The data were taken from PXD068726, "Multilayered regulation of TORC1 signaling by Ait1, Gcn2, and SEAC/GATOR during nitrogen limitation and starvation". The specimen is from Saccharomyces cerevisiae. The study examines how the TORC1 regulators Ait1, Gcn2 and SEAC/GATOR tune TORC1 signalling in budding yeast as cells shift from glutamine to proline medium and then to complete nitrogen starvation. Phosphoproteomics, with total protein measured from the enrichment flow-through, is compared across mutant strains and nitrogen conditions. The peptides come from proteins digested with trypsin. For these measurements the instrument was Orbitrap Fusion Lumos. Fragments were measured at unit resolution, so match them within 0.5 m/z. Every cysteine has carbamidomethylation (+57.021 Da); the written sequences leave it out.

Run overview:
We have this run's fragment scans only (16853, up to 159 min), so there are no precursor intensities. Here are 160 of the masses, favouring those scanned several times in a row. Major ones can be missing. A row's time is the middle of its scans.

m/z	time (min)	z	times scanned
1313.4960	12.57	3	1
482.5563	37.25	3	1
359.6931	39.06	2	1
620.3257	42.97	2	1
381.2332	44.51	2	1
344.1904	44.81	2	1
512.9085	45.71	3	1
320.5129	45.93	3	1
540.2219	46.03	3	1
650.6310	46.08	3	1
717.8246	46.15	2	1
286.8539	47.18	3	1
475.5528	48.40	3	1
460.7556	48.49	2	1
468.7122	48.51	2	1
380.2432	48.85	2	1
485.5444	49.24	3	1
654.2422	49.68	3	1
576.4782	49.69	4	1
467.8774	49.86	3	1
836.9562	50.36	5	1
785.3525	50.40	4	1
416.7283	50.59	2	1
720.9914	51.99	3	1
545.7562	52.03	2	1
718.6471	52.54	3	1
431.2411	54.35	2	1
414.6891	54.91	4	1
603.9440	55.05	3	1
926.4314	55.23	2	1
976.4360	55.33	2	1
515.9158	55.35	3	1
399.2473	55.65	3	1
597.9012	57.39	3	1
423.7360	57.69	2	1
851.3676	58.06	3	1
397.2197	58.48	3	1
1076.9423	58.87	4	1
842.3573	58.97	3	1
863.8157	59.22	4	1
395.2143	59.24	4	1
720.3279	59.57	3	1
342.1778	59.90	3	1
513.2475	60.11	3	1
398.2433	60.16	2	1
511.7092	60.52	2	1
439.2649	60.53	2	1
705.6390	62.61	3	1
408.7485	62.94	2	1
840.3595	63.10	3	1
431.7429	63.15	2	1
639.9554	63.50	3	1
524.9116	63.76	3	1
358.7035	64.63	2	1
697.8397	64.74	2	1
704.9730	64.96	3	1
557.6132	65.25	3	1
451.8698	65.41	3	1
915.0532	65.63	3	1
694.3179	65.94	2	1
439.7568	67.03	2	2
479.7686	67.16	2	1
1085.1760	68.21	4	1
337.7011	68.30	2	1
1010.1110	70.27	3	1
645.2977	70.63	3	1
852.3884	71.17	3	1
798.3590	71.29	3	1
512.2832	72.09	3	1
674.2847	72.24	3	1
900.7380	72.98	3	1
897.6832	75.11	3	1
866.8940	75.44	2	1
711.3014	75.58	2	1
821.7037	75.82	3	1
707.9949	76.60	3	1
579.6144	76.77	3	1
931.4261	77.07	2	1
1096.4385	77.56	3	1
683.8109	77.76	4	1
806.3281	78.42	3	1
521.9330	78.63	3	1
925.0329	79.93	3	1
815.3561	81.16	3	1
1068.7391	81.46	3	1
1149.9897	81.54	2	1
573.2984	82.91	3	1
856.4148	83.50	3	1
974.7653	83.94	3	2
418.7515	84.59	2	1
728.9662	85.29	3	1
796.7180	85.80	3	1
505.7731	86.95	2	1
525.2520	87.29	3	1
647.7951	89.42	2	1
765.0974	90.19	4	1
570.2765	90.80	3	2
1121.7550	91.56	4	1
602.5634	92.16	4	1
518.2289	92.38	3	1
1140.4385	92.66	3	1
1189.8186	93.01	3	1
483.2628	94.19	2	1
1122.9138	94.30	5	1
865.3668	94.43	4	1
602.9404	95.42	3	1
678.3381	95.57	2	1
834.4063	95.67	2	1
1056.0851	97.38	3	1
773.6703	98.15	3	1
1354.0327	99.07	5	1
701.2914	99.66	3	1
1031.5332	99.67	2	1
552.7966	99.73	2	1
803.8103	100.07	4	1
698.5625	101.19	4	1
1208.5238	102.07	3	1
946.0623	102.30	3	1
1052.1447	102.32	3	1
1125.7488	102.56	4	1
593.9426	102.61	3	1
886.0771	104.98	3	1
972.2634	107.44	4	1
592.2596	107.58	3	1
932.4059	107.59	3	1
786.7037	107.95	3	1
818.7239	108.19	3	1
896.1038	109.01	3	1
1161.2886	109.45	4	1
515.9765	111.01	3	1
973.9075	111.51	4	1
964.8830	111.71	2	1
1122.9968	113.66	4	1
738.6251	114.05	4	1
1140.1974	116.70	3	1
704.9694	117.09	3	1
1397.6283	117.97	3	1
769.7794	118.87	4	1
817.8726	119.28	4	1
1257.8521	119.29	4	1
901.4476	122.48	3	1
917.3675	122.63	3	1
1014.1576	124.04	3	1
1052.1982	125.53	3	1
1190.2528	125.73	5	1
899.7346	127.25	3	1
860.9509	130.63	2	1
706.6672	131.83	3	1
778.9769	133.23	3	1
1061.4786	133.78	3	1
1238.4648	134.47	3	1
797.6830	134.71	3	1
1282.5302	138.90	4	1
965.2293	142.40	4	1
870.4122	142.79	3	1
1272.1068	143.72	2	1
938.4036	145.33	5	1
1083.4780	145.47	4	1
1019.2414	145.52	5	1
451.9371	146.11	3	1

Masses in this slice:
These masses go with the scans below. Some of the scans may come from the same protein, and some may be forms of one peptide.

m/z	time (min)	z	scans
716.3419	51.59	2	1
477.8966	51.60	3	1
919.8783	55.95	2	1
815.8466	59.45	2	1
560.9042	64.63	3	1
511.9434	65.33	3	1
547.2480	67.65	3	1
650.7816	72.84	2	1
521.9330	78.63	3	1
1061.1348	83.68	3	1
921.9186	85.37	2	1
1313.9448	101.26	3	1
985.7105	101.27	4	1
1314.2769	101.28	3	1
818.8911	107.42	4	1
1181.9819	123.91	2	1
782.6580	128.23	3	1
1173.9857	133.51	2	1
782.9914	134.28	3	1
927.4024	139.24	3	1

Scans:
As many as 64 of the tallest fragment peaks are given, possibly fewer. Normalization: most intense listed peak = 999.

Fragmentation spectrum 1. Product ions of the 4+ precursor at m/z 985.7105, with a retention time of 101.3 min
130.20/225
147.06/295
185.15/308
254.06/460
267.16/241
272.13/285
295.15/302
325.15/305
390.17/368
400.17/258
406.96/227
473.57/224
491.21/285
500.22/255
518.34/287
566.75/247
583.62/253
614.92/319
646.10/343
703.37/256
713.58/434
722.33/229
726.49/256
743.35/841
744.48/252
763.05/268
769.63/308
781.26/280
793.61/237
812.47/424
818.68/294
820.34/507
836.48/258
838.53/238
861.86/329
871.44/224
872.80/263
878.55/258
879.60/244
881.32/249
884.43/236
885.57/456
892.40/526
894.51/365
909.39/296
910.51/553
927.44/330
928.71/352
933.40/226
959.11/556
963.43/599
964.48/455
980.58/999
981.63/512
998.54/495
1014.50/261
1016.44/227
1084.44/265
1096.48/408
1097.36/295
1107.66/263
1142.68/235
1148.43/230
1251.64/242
Suggested sequence: QTAVTHTVAAPSSMGSNFSSIPSSAPSSGVADS(ph)PQQSQR (confidence 0.90)
Protein: DNA ligase 1 (CDC9, P04819)
Marked peaks:
* 980.58 = b10
* 743.35 = y6
* 910.51 = y7
* 998.54 = y9-H3PO4
* 812.47 = y7-H3PO4
* 1096.48 = y9
* 390.17 = y3
* 894.51 = b18++
* 646.10 = y5
* 927.44 = y8-H3PO4
* 909.39 = b9
* 1097.36 = y9 13C
* 518.34 = y4
* 491.21 = b10++
* 400.17 = b4
* 500.22 = y4-H2O or y9-H3PO4++
* 744.48 = y6 13C
* 1251.64 = b13
* 838.53 = b8
* 884.43 = y18-H3PO4++
* 722.33 = b7-NH3
* 406.96 = y7-H3PO4++
* 933.40 = y18++

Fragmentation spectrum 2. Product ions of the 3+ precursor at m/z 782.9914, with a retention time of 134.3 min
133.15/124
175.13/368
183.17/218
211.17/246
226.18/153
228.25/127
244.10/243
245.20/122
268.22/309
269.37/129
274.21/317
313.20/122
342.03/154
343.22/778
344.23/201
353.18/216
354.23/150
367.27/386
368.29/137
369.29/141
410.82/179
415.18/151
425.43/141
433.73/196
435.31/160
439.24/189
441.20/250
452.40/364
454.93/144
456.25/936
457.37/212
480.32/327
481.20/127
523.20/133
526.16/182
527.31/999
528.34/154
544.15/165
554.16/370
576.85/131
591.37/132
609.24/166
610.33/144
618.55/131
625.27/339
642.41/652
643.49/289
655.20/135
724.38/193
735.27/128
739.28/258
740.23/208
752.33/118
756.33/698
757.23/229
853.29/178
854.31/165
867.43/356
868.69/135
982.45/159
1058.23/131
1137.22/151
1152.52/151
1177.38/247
Suggested sequence: IGPLVEDDS(ph)DEDQNDAIS(ph)VR (confidence 0.98)
Protein: Rab guanine nucleotide exchange factor SEC2 (SEC2, P17065)
Marked peaks:
* 527.31 = y5-H3PO4
* 456.25 = y4-H3PO4
* 343.22 = y3-H3PO4
* 756.33 = y7-H3PO4
* 642.41 = y6-H3PO4
* 554.16 = y4
* 175.13 = y1
* 625.27 = y5
* 480.32 = b5
* 274.21 = y2
* 268.22 = b3
* 643.49 = y6-H3PO4 13C
* 441.20 = y3
* 757.23 = y7-H3PO4 13C
* 457.37 = y4-H3PO4 13C
* 724.38 = b7
* 609.24 = b6
* 982.45 = y8
* 528.34 = y5-H3PO4 13C
* 1152.52 = b11-H3PO4
* 591.37 = b6-H2O
* 576.85 = b11-H3PO4++
* 481.20 = b5 13C
* 313.20 = y5++

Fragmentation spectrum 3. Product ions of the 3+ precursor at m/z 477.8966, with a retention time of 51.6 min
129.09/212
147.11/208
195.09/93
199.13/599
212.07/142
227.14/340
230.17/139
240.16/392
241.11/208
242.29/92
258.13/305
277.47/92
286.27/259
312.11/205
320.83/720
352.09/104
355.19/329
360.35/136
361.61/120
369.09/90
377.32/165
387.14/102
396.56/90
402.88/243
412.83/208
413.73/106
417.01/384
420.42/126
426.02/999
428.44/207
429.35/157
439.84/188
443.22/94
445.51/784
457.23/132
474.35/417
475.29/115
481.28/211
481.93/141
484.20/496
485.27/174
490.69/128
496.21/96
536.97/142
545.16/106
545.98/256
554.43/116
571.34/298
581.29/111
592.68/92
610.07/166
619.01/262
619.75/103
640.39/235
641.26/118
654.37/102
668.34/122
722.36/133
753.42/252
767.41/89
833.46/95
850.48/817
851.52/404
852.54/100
Suggested sequence: PEQEPLS(ph)PNGRK (confidence 0.99)
Protein: Vacuolar amino acid transporter 1 (AVT1, P47082)
Marked peaks:
* 426.02 = y8-H3PO4++ or y7++
* 445.51 = precursor-H3PO4+++
* 320.83 = y6-H3PO4++
* 199.13 = a2
* 484.20 = b4
* 474.35 = y4
* 227.14 = b2
* 355.19 = b3
* 571.34 = y5
* 619.01 = y11-H3PO4++
* 286.27 = y5++ or y2-NH3
* 753.42 = y7-H3PO4
* 640.39 = y6-H3PO4
* 129.09 = y1-H2O
* 147.11 = y1
* 485.27 = b4 13C
* 536.97 = b9++
* 360.35 = y3
* 457.23 = y4-NH3
* 641.26 = y6-H3PO4 13C
* 554.43 = y10-H3PO4++ or y5-NH3
* 475.29 = y4 13C
* 581.29 = b5

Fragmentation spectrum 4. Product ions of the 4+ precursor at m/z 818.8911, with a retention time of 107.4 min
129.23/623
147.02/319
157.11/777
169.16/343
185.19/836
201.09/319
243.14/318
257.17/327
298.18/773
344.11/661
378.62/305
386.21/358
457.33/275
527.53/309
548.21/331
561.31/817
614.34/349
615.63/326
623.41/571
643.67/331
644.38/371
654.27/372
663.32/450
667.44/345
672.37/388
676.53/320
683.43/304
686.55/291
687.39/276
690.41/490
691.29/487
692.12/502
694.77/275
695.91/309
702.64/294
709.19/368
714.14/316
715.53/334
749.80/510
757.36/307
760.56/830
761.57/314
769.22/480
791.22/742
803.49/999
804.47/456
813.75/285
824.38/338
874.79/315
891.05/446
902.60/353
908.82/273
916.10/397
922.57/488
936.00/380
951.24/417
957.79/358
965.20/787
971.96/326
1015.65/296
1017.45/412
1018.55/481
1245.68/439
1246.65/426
Suggested sequence: ALLLHDENREDS(ph)PDKDVPMDVLESAQQK (confidence 0.99)
Protein: DNA ligase 1 (CDC9, P04819)
Marked peaks:
* 803.49 = y7
* 185.19 = b2
* 561.31 = y5
* 965.20 = b16++
* 157.11 = a2
* 298.18 = b3
* 690.41 = y6
* 804.47 = y7 13C
* 663.32 = b6
* 1245.68 = y11
* 1246.65 = y11 13C
* 1017.45 = y9
* 916.10 = b16-H3PO4++
* 902.60 = y8
* 257.17 = y2-H2O
* 147.02 = y1
* 457.33 = y4-NH3
* 694.77 = y18+++

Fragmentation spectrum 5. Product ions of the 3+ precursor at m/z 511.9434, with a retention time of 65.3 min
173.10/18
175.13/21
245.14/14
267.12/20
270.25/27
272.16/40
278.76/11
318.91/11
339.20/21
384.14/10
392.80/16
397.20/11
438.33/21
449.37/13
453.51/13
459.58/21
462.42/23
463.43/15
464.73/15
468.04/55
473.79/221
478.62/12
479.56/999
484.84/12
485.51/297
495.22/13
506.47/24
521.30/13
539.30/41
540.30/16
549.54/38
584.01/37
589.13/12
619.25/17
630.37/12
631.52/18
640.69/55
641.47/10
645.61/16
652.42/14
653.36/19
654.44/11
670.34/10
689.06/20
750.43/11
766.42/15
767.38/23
Suggested sequence: RLS(ph)VTLNNAGRPR (confidence 0.85); else RLSVT(ph)LNNAGRPR (confidence 0.10)
Protein: Vacuolar amino acid transporter 1 (AVT1, P47082)
Marked peaks under the best match:
* 479.56 = precursor-H3PO4+++
* 485.51 = y4
* 640.69 = y12-H3PO4++
* 272.16 = y2
* 549.54 = y10++
* 584.01 = y11-H3PO4++
* 767.38 = y7-NH3
* 438.33 = b4-H3PO4
* 175.13 = y1
* 339.20 = b3-H3PO4

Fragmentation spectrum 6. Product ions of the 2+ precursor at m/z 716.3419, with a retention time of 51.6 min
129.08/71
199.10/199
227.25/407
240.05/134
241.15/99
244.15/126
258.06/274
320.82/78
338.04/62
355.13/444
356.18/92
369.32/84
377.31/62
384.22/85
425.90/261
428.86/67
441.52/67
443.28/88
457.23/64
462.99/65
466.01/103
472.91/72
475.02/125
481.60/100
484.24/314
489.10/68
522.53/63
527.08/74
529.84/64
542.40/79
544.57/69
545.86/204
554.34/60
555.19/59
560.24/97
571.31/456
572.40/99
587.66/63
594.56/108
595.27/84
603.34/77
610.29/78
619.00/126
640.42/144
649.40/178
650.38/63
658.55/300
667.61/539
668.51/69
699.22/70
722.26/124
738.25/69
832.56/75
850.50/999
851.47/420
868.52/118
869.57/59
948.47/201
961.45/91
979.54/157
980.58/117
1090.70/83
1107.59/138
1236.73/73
The same neutral mass as scan 3, at another charge and at about the same time. The peaks in common include scan 3's b2, b3, b4 and y5.
Suggested sequence: PEQEPLS(ph)PNGRK (confidence 0.99)
Protein: Vacuolar amino acid transporter 1 (AVT1, P47082)
Marked peaks:
* 850.50 = y8-H3PO4
* 667.61 = precursor-H3PO4++
* 571.31 = y5
* 355.13 = b3
* 851.47 = y7
* 227.25 = b2
* 484.24 = b4
* 425.90 = y8-H3PO4++
* 948.47 = y8
* 199.10 = a2
* 979.54 = y9-H3PO4
* 640.42 = y6-H3PO4
* 1107.59 = y10-H3PO4
* 619.00 = y11-H3PO4++
* 475.02 = y8++
* 980.58 = y9-H3PO4 13C
* 594.56 = b11-H3PO4++ or y10-H2O++
* 572.40 = y5 13C
* 356.18 = b3 13C
* 320.82 = y6-H3PO4++
* 603.34 = y10++
* 1236.73 = y11-H3PO4
* 129.08 = y1-H2O
* 738.25 = y6
* 457.23 = y4-NH3
* 338.04 = b3-NH3
* 377.31 = y7-H3PO4++

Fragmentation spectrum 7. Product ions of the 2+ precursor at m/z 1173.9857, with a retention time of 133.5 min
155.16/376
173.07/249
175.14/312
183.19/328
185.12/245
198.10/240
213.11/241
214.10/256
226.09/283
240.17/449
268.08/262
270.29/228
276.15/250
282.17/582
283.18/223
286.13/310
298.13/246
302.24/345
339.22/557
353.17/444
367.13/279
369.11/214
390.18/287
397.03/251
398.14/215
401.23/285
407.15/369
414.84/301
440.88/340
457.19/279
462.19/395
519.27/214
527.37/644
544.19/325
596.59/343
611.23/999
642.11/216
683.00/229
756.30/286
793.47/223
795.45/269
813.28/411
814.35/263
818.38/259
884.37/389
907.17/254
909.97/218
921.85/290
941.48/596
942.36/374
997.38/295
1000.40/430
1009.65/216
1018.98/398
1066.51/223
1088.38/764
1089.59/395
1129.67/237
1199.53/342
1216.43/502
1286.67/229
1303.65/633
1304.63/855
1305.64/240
Suggested sequence: GSAFS(ph)PDDSVSQFQSDGFMTR selected as M+1 (confidence 0.75); else GS(ph)AFSPDDSVSQFQSDGFMTR selected as M+1 (confidence 0.05)
Protein: Vacuolar amino acid transporter 1 (AVT1, P47082)
Marked peaks under the best match:
* 611.23 = y5
* 1088.38 = y9
* 1303.65 = y11
* 941.48 = y8
* 1216.43 = y10
* 813.28 = y7
* 942.36 = y8 13C
* 407.15 = y3
* 175.14 = y1
* 390.18 = y3-NH3
* 814.35 = y7 13C
* 276.15 = y2
* 198.10 = b3-H2O

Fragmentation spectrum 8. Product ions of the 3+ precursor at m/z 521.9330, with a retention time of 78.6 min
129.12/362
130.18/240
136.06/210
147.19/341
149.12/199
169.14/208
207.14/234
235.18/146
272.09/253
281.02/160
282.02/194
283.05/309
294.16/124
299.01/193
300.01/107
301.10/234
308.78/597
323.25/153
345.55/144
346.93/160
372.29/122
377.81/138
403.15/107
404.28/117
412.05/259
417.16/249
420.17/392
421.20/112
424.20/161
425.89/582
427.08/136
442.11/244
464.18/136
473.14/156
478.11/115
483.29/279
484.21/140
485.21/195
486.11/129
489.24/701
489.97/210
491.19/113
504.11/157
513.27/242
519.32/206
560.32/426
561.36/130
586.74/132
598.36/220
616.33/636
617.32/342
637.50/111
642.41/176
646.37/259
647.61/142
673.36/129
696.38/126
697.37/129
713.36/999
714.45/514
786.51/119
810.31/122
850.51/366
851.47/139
Suggested sequence: RQSILDHPVGS(ph)FK (confidence 0.99)
Protein: Vacuolar amino acid transporter 1 (AVT1, P47082)
Marked peaks:
* 713.36 = b6
* 489.24 = precursor-H3PO4+++
* 308.78 = y6-H3PO4++
* 425.89 = b7++
* 850.51 = b7
* 129.12 = a1 or y1-H2O
* 617.32 = y5
* 147.19 = y1
* 598.36 = b5
* 519.32 = y5-H3PO4
* 294.16 = y2
* 372.29 = b3

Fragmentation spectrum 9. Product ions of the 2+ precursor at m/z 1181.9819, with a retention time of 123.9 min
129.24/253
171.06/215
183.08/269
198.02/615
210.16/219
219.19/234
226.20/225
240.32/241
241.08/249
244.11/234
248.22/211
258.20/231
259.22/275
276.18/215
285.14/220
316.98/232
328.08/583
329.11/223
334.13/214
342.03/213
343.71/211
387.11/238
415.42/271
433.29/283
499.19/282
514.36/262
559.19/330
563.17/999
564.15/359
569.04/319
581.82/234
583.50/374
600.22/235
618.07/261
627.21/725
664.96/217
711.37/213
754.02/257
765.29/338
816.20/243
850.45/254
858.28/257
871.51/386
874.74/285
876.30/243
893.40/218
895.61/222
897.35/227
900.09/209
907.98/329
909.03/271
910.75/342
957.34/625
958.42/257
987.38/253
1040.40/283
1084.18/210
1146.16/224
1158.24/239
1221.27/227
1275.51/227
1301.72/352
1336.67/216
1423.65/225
Suggested sequence: GSAFSPDDSVSQFQS(ph)DGFM(ox)TR selected as M+1 (confidence 0.30); else GSAFSPDDSVS(ph)QFQSDGFM(ox)TR selected as M+1 (confidence 0.10)
Protein: Vacuolar amino acid transporter 1 (AVT1, P47082), if the peptide is right
Marked peaks under the best match:
* 627.21 = y5
* 957.34 = y16++
* 198.02 = b3-H2O
* 1301.72 = y11-H3PO4
* 907.98 = y16-H3PO4++
* 259.22 = y2-NH3
* 258.20 = y2-H2O
* 276.18 = y2

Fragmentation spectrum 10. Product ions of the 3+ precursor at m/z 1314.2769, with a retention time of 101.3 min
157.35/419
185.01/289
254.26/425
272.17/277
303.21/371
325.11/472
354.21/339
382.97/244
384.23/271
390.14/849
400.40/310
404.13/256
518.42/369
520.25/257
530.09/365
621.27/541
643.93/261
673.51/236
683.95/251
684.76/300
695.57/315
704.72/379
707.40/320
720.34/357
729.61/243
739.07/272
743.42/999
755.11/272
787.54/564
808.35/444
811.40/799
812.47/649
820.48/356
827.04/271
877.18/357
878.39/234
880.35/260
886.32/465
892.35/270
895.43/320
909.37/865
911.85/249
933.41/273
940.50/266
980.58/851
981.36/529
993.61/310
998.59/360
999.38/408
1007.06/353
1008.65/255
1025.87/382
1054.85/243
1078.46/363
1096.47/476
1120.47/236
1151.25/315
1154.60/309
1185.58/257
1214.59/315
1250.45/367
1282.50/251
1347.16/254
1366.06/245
Suggested sequence: QTAVTHTVAAPSSMGSNFSSIPSSAPSSGVADS(ph)PQQSQR selected as M+1 (confidence 0.90)
Protein: DNA ligase 1 (CDC9, P04819)
Marked peaks:
* 743.42 = y6
* 909.37 = b9
* 980.58 = b10
* 390.14 = y3
* 1096.47 = y9
* 303.21 = y2
* 518.42 = y4
* 998.59 = y9-H3PO4
* 720.34 = b15++
* 400.40 = b4
* 1154.60 = y11-H3PO4
* 933.41 = y18++
* 892.35 = y7-H2O or b9-NH3

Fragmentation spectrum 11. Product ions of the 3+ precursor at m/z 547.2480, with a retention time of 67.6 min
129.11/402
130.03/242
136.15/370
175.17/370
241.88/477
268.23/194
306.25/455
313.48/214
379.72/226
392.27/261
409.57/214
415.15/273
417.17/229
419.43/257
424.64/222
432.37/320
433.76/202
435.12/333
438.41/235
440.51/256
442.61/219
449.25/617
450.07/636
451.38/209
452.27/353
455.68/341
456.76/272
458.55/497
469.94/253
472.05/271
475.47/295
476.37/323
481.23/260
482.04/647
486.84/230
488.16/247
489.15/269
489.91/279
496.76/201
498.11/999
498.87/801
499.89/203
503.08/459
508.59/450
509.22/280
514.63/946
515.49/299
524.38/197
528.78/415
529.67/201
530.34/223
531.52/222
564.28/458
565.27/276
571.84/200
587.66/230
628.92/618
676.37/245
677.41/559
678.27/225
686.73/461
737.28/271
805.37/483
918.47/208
Suggested sequence: ST(ph)DNSHLKLEEMR (confidence 0.60); else S(ph)TDNSHLKLEEMR (confidence 0.35)
Protein: Epsin-4 (ENT4, Q07872)
Marked peaks under the best match:
* 498.11 = b4
* 514.63 = precursor-H3PO4+++
* 482.04 = b8++
* 628.92 = y10++
* 677.41 = y5
* 805.37 = y6
* 686.73 = y11++
* 564.28 = y4
* 306.25 = y2
* 528.78 = y8++
* 175.17 = y1
* 435.12 = y3
* 489.91 = b9-H3PO4++
* 737.28 = b7-H3PO4
* 417.17 = y3-H2O
* 678.27 = y5 13C
* 918.47 = y7
* 571.84 = y9++

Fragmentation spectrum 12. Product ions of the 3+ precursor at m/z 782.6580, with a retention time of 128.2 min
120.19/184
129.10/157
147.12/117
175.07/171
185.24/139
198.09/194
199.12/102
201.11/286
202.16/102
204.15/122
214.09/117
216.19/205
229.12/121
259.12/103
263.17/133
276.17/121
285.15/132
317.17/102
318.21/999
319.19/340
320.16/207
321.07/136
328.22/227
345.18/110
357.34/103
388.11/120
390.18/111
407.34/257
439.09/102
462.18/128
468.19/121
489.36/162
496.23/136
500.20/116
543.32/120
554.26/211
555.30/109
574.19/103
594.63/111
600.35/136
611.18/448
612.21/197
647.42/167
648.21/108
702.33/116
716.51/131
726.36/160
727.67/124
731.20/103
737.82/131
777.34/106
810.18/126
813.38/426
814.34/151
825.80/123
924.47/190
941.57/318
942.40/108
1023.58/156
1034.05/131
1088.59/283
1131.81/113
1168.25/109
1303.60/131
Suggested sequence: GSAFSPDDS(ph)VSQFQSDGFMTR (confidence 0.60); else GSAFS(ph)PDDSVSQFQSDGFMTR (confidence 0.20); else GSAFSPDDSVS(ph)QFQSDGFMTR (confidence 0.15)
Protein: Vacuolar amino acid transporter 1 (AVT1, P47082)
Marked peaks under the best match:
* 611.18 = y5
* 813.38 = y7
* 941.57 = y8
* 1088.59 = y9
* 407.34 = y3 or y7++
* 554.26 = y4
* 216.19 = b3
* 612.21 = y5 13C
* 198.09 = b3-H2O
* 924.47 = y8-NH3
* 120.19 = imm(F)
* 175.07 = y1
* 726.36 = y6
* 814.34 = y7 13C
* 1303.60 = y11
* 204.15 = y3++
* 276.17 = y2
* 390.18 = y3-NH3
* 345.18 = b4-H2O
* 942.40 = y8 13C
* 777.34 = b8
* 259.12 = y2-NH3

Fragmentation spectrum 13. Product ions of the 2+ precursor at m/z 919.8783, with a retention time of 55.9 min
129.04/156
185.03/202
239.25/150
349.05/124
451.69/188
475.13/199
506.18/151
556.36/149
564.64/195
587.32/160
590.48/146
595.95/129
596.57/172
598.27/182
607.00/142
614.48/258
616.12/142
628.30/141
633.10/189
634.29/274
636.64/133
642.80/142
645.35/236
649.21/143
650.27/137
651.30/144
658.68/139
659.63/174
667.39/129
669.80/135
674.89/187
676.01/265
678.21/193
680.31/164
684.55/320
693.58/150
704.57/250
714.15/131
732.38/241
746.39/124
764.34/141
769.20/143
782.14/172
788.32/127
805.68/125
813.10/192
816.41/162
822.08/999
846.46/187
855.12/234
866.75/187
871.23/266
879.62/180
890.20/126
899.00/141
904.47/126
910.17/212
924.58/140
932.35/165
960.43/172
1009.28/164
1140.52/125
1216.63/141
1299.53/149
Suggested sequence: KT(ph)NTGS(ph)DENVSASGGVR (confidence 0.50); else KTNT(ph)GS(ph)DENVSASGGVR (confidence 0.35); else KT(ph)NT(ph)GSDENVSASGGVR (confidence 0.10)
Protein: G protein-coupled receptor GPR1 (GPR1, Q12361)
Marked peaks under the best match:
* 732.38 = y8
* 475.13 = y5
* 633.10 = y7
* 846.46 = y9
* 598.27 = b11-H3PO4++
* 1009.28 = b9-H3PO4
* 651.30 = b6-H3PO4
* 1216.63 = y13-H3PO4

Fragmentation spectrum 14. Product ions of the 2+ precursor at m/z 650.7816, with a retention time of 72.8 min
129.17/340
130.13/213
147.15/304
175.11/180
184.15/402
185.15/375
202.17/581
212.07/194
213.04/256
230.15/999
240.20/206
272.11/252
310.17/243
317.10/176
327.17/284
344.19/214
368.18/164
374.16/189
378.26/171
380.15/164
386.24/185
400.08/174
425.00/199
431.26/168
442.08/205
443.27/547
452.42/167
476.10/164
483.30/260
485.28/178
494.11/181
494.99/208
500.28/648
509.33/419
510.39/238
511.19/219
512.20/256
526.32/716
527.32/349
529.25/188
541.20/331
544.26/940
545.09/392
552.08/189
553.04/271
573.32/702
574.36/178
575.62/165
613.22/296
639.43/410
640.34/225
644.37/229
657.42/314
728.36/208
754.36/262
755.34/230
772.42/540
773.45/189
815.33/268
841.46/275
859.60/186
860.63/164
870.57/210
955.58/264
Suggested sequence: NDNSDITS(ph)NIK (confidence 0.95)
Protein: G protein-coupled receptor GPR1 (GPR1, Q12361)
Marked peaks:
* 230.15 = b2
* 544.26 = y5-H3PO4
* 202.17 = a2
* 443.27 = y4-H3PO4
* 772.42 = y7-H3PO4
* 545.09 = y5-H3PO4 13C
* 129.17 = y1-H2O
* 541.20 = y4
* 657.42 = y6-H3PO4
* 147.15 = y1
* 327.17 = b3-NH3
* 213.04 = b2-NH3
* 344.19 = b3
* 870.57 = y7
* 212.07 = b2-H2O
* 374.16 = y3
* 773.45 = y7-H3PO4 13C
* 529.25 = b5-NH3
* 859.60 = y8-H3PO4
* 378.26 = y6++
* 431.26 = b4

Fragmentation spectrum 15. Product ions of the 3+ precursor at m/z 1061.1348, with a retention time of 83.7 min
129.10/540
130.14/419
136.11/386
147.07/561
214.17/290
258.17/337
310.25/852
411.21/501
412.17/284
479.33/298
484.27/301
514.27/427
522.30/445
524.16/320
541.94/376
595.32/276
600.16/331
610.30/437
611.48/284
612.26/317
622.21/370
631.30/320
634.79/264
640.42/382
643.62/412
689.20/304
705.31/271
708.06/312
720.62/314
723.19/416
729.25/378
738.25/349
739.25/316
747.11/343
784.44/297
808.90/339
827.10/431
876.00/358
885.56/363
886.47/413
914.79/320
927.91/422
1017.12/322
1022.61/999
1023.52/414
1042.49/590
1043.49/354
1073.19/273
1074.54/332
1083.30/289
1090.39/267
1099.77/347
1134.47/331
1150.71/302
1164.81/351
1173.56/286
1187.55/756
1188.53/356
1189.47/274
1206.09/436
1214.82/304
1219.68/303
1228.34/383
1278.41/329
Suggested sequence: VNNNADRCENSS(ph)FTNVQQHFQAQTYK selected as M+1 (confidence 0.40); else VNNNADRCENS(ph)SFTNVQQHFQAQTYK selected as M+1 (confidence 0.35); else VNNNADRCENSSFT(ph)NVQQHFQAQTYK selected as M+1 (confidence 0.20)
Protein: G protein-coupled receptor GPR1 (GPR1, Q12361)
Marked peaks under the best match:
* 1022.61 = y8
* 310.25 = y2
* 1187.55 = b10
* 147.07 = y1
* 129.10 = y1-H2O
* 411.21 = y3
* 610.30 = y5
* 1023.52 = y8 13C
* 136.11 = imm(Y)
* 885.56 = y7
* 1188.53 = b10 13C
* 738.25 = y6
* 1099.77 = b19-H3PO4++
* 1150.71 = y9
* 784.44 = b7
* 214.17 = b2

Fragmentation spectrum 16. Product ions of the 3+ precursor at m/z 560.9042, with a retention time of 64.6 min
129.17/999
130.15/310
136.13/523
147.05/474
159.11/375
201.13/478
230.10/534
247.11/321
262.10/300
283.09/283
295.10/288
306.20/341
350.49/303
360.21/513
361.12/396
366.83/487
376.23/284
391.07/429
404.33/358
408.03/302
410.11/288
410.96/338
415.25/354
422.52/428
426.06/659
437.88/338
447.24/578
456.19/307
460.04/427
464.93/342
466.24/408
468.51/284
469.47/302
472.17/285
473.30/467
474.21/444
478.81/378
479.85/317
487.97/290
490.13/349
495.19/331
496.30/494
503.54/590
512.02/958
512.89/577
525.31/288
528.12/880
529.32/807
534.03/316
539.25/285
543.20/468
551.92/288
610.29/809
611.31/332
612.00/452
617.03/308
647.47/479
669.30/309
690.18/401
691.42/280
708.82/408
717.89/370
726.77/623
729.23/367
Suggested sequence: MDNVSGEEEY(ph)ATKK (confidence 0.70); else MDNVS(ph)GEEEYATKK (confidence 0.25)
Protein: DNA ligase 1 (CDC9, P04819)
Marked peaks under the best match:
* 447.24 = y4
* 496.30 = b9++
* 147.05 = y1
* 460.04 = b4
* 690.18 = y5
* 717.89 = y12++
* 247.11 = b2
* 410.11 = y6++
* 539.25 = y8++
* 376.23 = y3

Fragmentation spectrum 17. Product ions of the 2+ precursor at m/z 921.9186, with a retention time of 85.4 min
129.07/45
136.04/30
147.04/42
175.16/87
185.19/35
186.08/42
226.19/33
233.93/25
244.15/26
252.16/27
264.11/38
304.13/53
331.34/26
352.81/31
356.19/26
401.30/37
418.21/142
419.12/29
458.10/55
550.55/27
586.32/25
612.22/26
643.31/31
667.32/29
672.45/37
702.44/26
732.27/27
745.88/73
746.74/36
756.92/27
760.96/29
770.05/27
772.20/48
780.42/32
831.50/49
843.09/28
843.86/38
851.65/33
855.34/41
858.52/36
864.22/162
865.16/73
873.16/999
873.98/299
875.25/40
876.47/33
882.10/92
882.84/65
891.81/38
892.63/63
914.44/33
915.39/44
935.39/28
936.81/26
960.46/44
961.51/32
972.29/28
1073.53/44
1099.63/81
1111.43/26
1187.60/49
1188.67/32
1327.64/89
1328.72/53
Suggested sequence: ANS(ph)FRNIELNADNER (confidence 0.99)
Protein: Vacuolar amino acid transporter 1 (AVT1, P47082)
Marked peaks:
* 873.16 = precursor-H3PO4++
* 418.21 = y3
* 1327.64 = b12-H3PO4
* 175.16 = y1
* 745.88 = y12++
* 1328.72 = b12-H3PO4 13C
* 304.13 = y2
* 1187.60 = y10
* 831.50 = y7
* 1073.53 = y9
* 960.46 = y8
* 186.08 = b2
* 914.44 = b8-H3PO4
* 1188.67 = y10 13C
* 780.42 = y13-H3PO4++
* 961.51 = y8 13C
* 419.12 = y3 13C
* 586.32 = y5-H2O

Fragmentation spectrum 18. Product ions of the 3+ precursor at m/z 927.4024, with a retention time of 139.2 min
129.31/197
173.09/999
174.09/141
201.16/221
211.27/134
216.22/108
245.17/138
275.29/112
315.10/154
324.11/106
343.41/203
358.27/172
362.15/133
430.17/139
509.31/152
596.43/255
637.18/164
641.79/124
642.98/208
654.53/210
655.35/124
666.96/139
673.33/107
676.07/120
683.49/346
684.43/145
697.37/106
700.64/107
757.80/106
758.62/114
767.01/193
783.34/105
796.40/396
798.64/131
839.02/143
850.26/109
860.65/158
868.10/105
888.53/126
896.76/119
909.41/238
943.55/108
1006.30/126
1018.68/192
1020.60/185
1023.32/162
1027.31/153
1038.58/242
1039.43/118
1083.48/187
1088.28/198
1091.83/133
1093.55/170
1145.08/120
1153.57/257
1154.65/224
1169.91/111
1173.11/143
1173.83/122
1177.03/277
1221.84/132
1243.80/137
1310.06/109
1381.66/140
Suggested sequence: SLNGEEDDES(ph)DQDLDEILSSFSKK (confidence 0.99)
Protein: Kelch repeat-containing protein 3 (KEL3, Q08979)
Marked peaks:
* 173.09 = a2
* 796.40 = y7
* 683.49 = y6
* 1153.57 = y10
* 596.43 = y5
* 1038.58 = y9
* 909.41 = y8
* 1154.65 = y10 13C
* 201.16 = b2
* 1018.68 = y17++
* 1020.60 = y9-H2O
* 315.10 = b3
* 509.31 = y4
* 684.43 = y6 13C
* 1381.66 = y12
* 362.15 = y3
* 896.76 = y15++
* 1039.43 = y9 13C
* 275.29 = y2
* 700.64 = b12++
* 757.80 = b13++

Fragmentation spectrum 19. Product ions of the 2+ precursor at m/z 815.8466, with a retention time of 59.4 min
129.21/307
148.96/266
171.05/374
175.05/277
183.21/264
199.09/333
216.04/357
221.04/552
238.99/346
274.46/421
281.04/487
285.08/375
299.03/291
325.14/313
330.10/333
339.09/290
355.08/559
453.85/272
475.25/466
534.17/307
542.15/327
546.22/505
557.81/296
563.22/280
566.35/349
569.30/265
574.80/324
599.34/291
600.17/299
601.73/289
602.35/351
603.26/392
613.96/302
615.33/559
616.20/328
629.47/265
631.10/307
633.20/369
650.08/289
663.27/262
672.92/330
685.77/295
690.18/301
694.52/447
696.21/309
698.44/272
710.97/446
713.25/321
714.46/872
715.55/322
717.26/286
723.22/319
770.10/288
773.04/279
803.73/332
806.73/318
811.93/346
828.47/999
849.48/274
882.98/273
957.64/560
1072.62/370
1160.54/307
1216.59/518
Suggested sequence: TNTGSDENVS(ph)ASGGVR (confidence 0.95)
Protein: G protein-coupled receptor GPR1 (GPR1, Q12361)
Marked peaks:
* 828.47 = y9-H3PO4
* 615.33 = y7-H3PO4
* 1216.59 = y13-H3PO4
* 546.22 = y6
* 475.25 = y5
* 216.04 = b2
* 713.25 = y7
* 806.73 = precursor-H2O++
* 299.03 = b3-H2O
* 175.05 = y1
* 629.47 = y12++

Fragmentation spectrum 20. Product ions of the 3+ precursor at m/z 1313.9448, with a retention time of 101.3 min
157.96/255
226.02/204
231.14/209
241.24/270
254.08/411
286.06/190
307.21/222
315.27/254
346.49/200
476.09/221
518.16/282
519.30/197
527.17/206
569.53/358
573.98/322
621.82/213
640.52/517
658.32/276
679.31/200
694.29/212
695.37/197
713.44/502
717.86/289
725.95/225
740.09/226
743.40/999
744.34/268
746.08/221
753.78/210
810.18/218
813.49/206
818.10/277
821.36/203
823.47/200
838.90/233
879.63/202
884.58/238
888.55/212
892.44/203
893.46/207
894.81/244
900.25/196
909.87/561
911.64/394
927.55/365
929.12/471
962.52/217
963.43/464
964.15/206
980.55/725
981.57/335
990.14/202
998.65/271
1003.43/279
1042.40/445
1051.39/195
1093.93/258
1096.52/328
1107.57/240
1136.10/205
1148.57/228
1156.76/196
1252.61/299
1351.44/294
Same neutral mass as scan 1, at another charge and at about the same time. The peaks in common include that scan's b10, y6 and y9.
Suggested sequence: QTAVTHTVAAPSSMGSNFSSIPSSAPSSGVADS(ph)PQQSQR (confidence 0.90)
Protein: DNA ligase 1 (CDC9, P04819)
Marked peaks:
* 743.40 = y6
* 980.55 = b10
* 713.44 = y14-H3PO4++
* 929.12 = b19-H2O++
* 927.55 = y8-H3PO4
* 1096.52 = y9
* 1252.61 = y11
* 744.34 = y6 13C
* 884.58 = y18-H3PO4++
* 962.52 = b10-H2O
* 892.44 = y7-H2O or b9-NH3
* 990.14 = y19++

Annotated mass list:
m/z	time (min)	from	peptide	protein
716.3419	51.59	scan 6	PEQEPLS(ph)PNGRK	AVT1
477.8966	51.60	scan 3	PEQEPLS(ph)PNGRK	AVT1
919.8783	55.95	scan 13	KT(ph)NTGS(ph)DENVSASGGVR (site uncertain)	GPR1
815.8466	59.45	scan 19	TNTGSDENVS(ph)ASGGVR	GPR1
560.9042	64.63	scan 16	MDNVSGEEEY(ph)ATKK (site uncertain)	CDC9
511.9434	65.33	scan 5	RLS(ph)VTLNNAGRPR (site uncertain)	AVT1
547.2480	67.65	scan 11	ST(ph)DNSHLKLEEMR (site uncertain)	ENT4
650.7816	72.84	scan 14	NDNSDITS(ph)NIK	GPR1
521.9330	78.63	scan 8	RQSILDHPVGS(ph)FK	AVT1
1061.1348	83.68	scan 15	VNNNADRCENSS(ph)FTNVQQHFQAQTYK selected as M+1 (site uncertain)	GPR1
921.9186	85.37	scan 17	ANS(ph)FRNIELNADNER	AVT1
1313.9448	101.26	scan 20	QTAVTHTVAAPSSMGSNFSSIPSSAPSSGVADS(ph)PQQSQR	CDC9
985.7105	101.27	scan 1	QTAVTHTVAAPSSMGSNFSSIPSSAPSSGVADS(ph)PQQSQR	CDC9
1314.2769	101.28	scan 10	QTAVTHTVAAPSSMGSNFSSIPSSAPSSGVADS(ph)PQQSQR selected as M+1	CDC9
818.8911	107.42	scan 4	ALLLHDENREDS(ph)PDKDVPMDVLESAQQK	CDC9
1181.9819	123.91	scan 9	GSAFSPDDSVSQFQS(ph)DGFM(ox)TR selected as M+1 (only a guess)	AVT1, if the peptide is right
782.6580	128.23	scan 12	GSAFSPDDS(ph)VSQFQSDGFMTR (site uncertain)	AVT1
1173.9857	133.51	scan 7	GSAFS(ph)PDDSVSQFQSDGFMTR selected as M+1 (site uncertain)	AVT1
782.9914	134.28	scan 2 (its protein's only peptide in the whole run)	IGPLVEDDS(ph)DEDQNDAIS(ph)VR	SEC2 (rests on one peptide)
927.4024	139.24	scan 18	SLNGEEDDES(ph)DQDLDEILSSFSKK	KEL3

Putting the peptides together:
- Scans 1, 4, 10, 16 and 20: 3 peptides of DNA ligase 1 (CDC9, P04819). These scans cover residues 71-84, 87-125 and 326-353 of its 755 residues.
- Scans 3, 5, 6, 7, 8, 12 and 17: 5 peptides of Vacuolar amino acid transporter 1 (AVT1, P47082). These scans cover residues 2-13, 27-60, 75-89 and 113-125 of its 602 residues. Scan 9 may belong here too.
- Scans 13, 14, 15 and 19: 4 peptides of G protein-coupled receptor GPR1 (GPR1, Q12361). These scans cover residues 368-384, 474-484 and 582-607 of its 961 residues.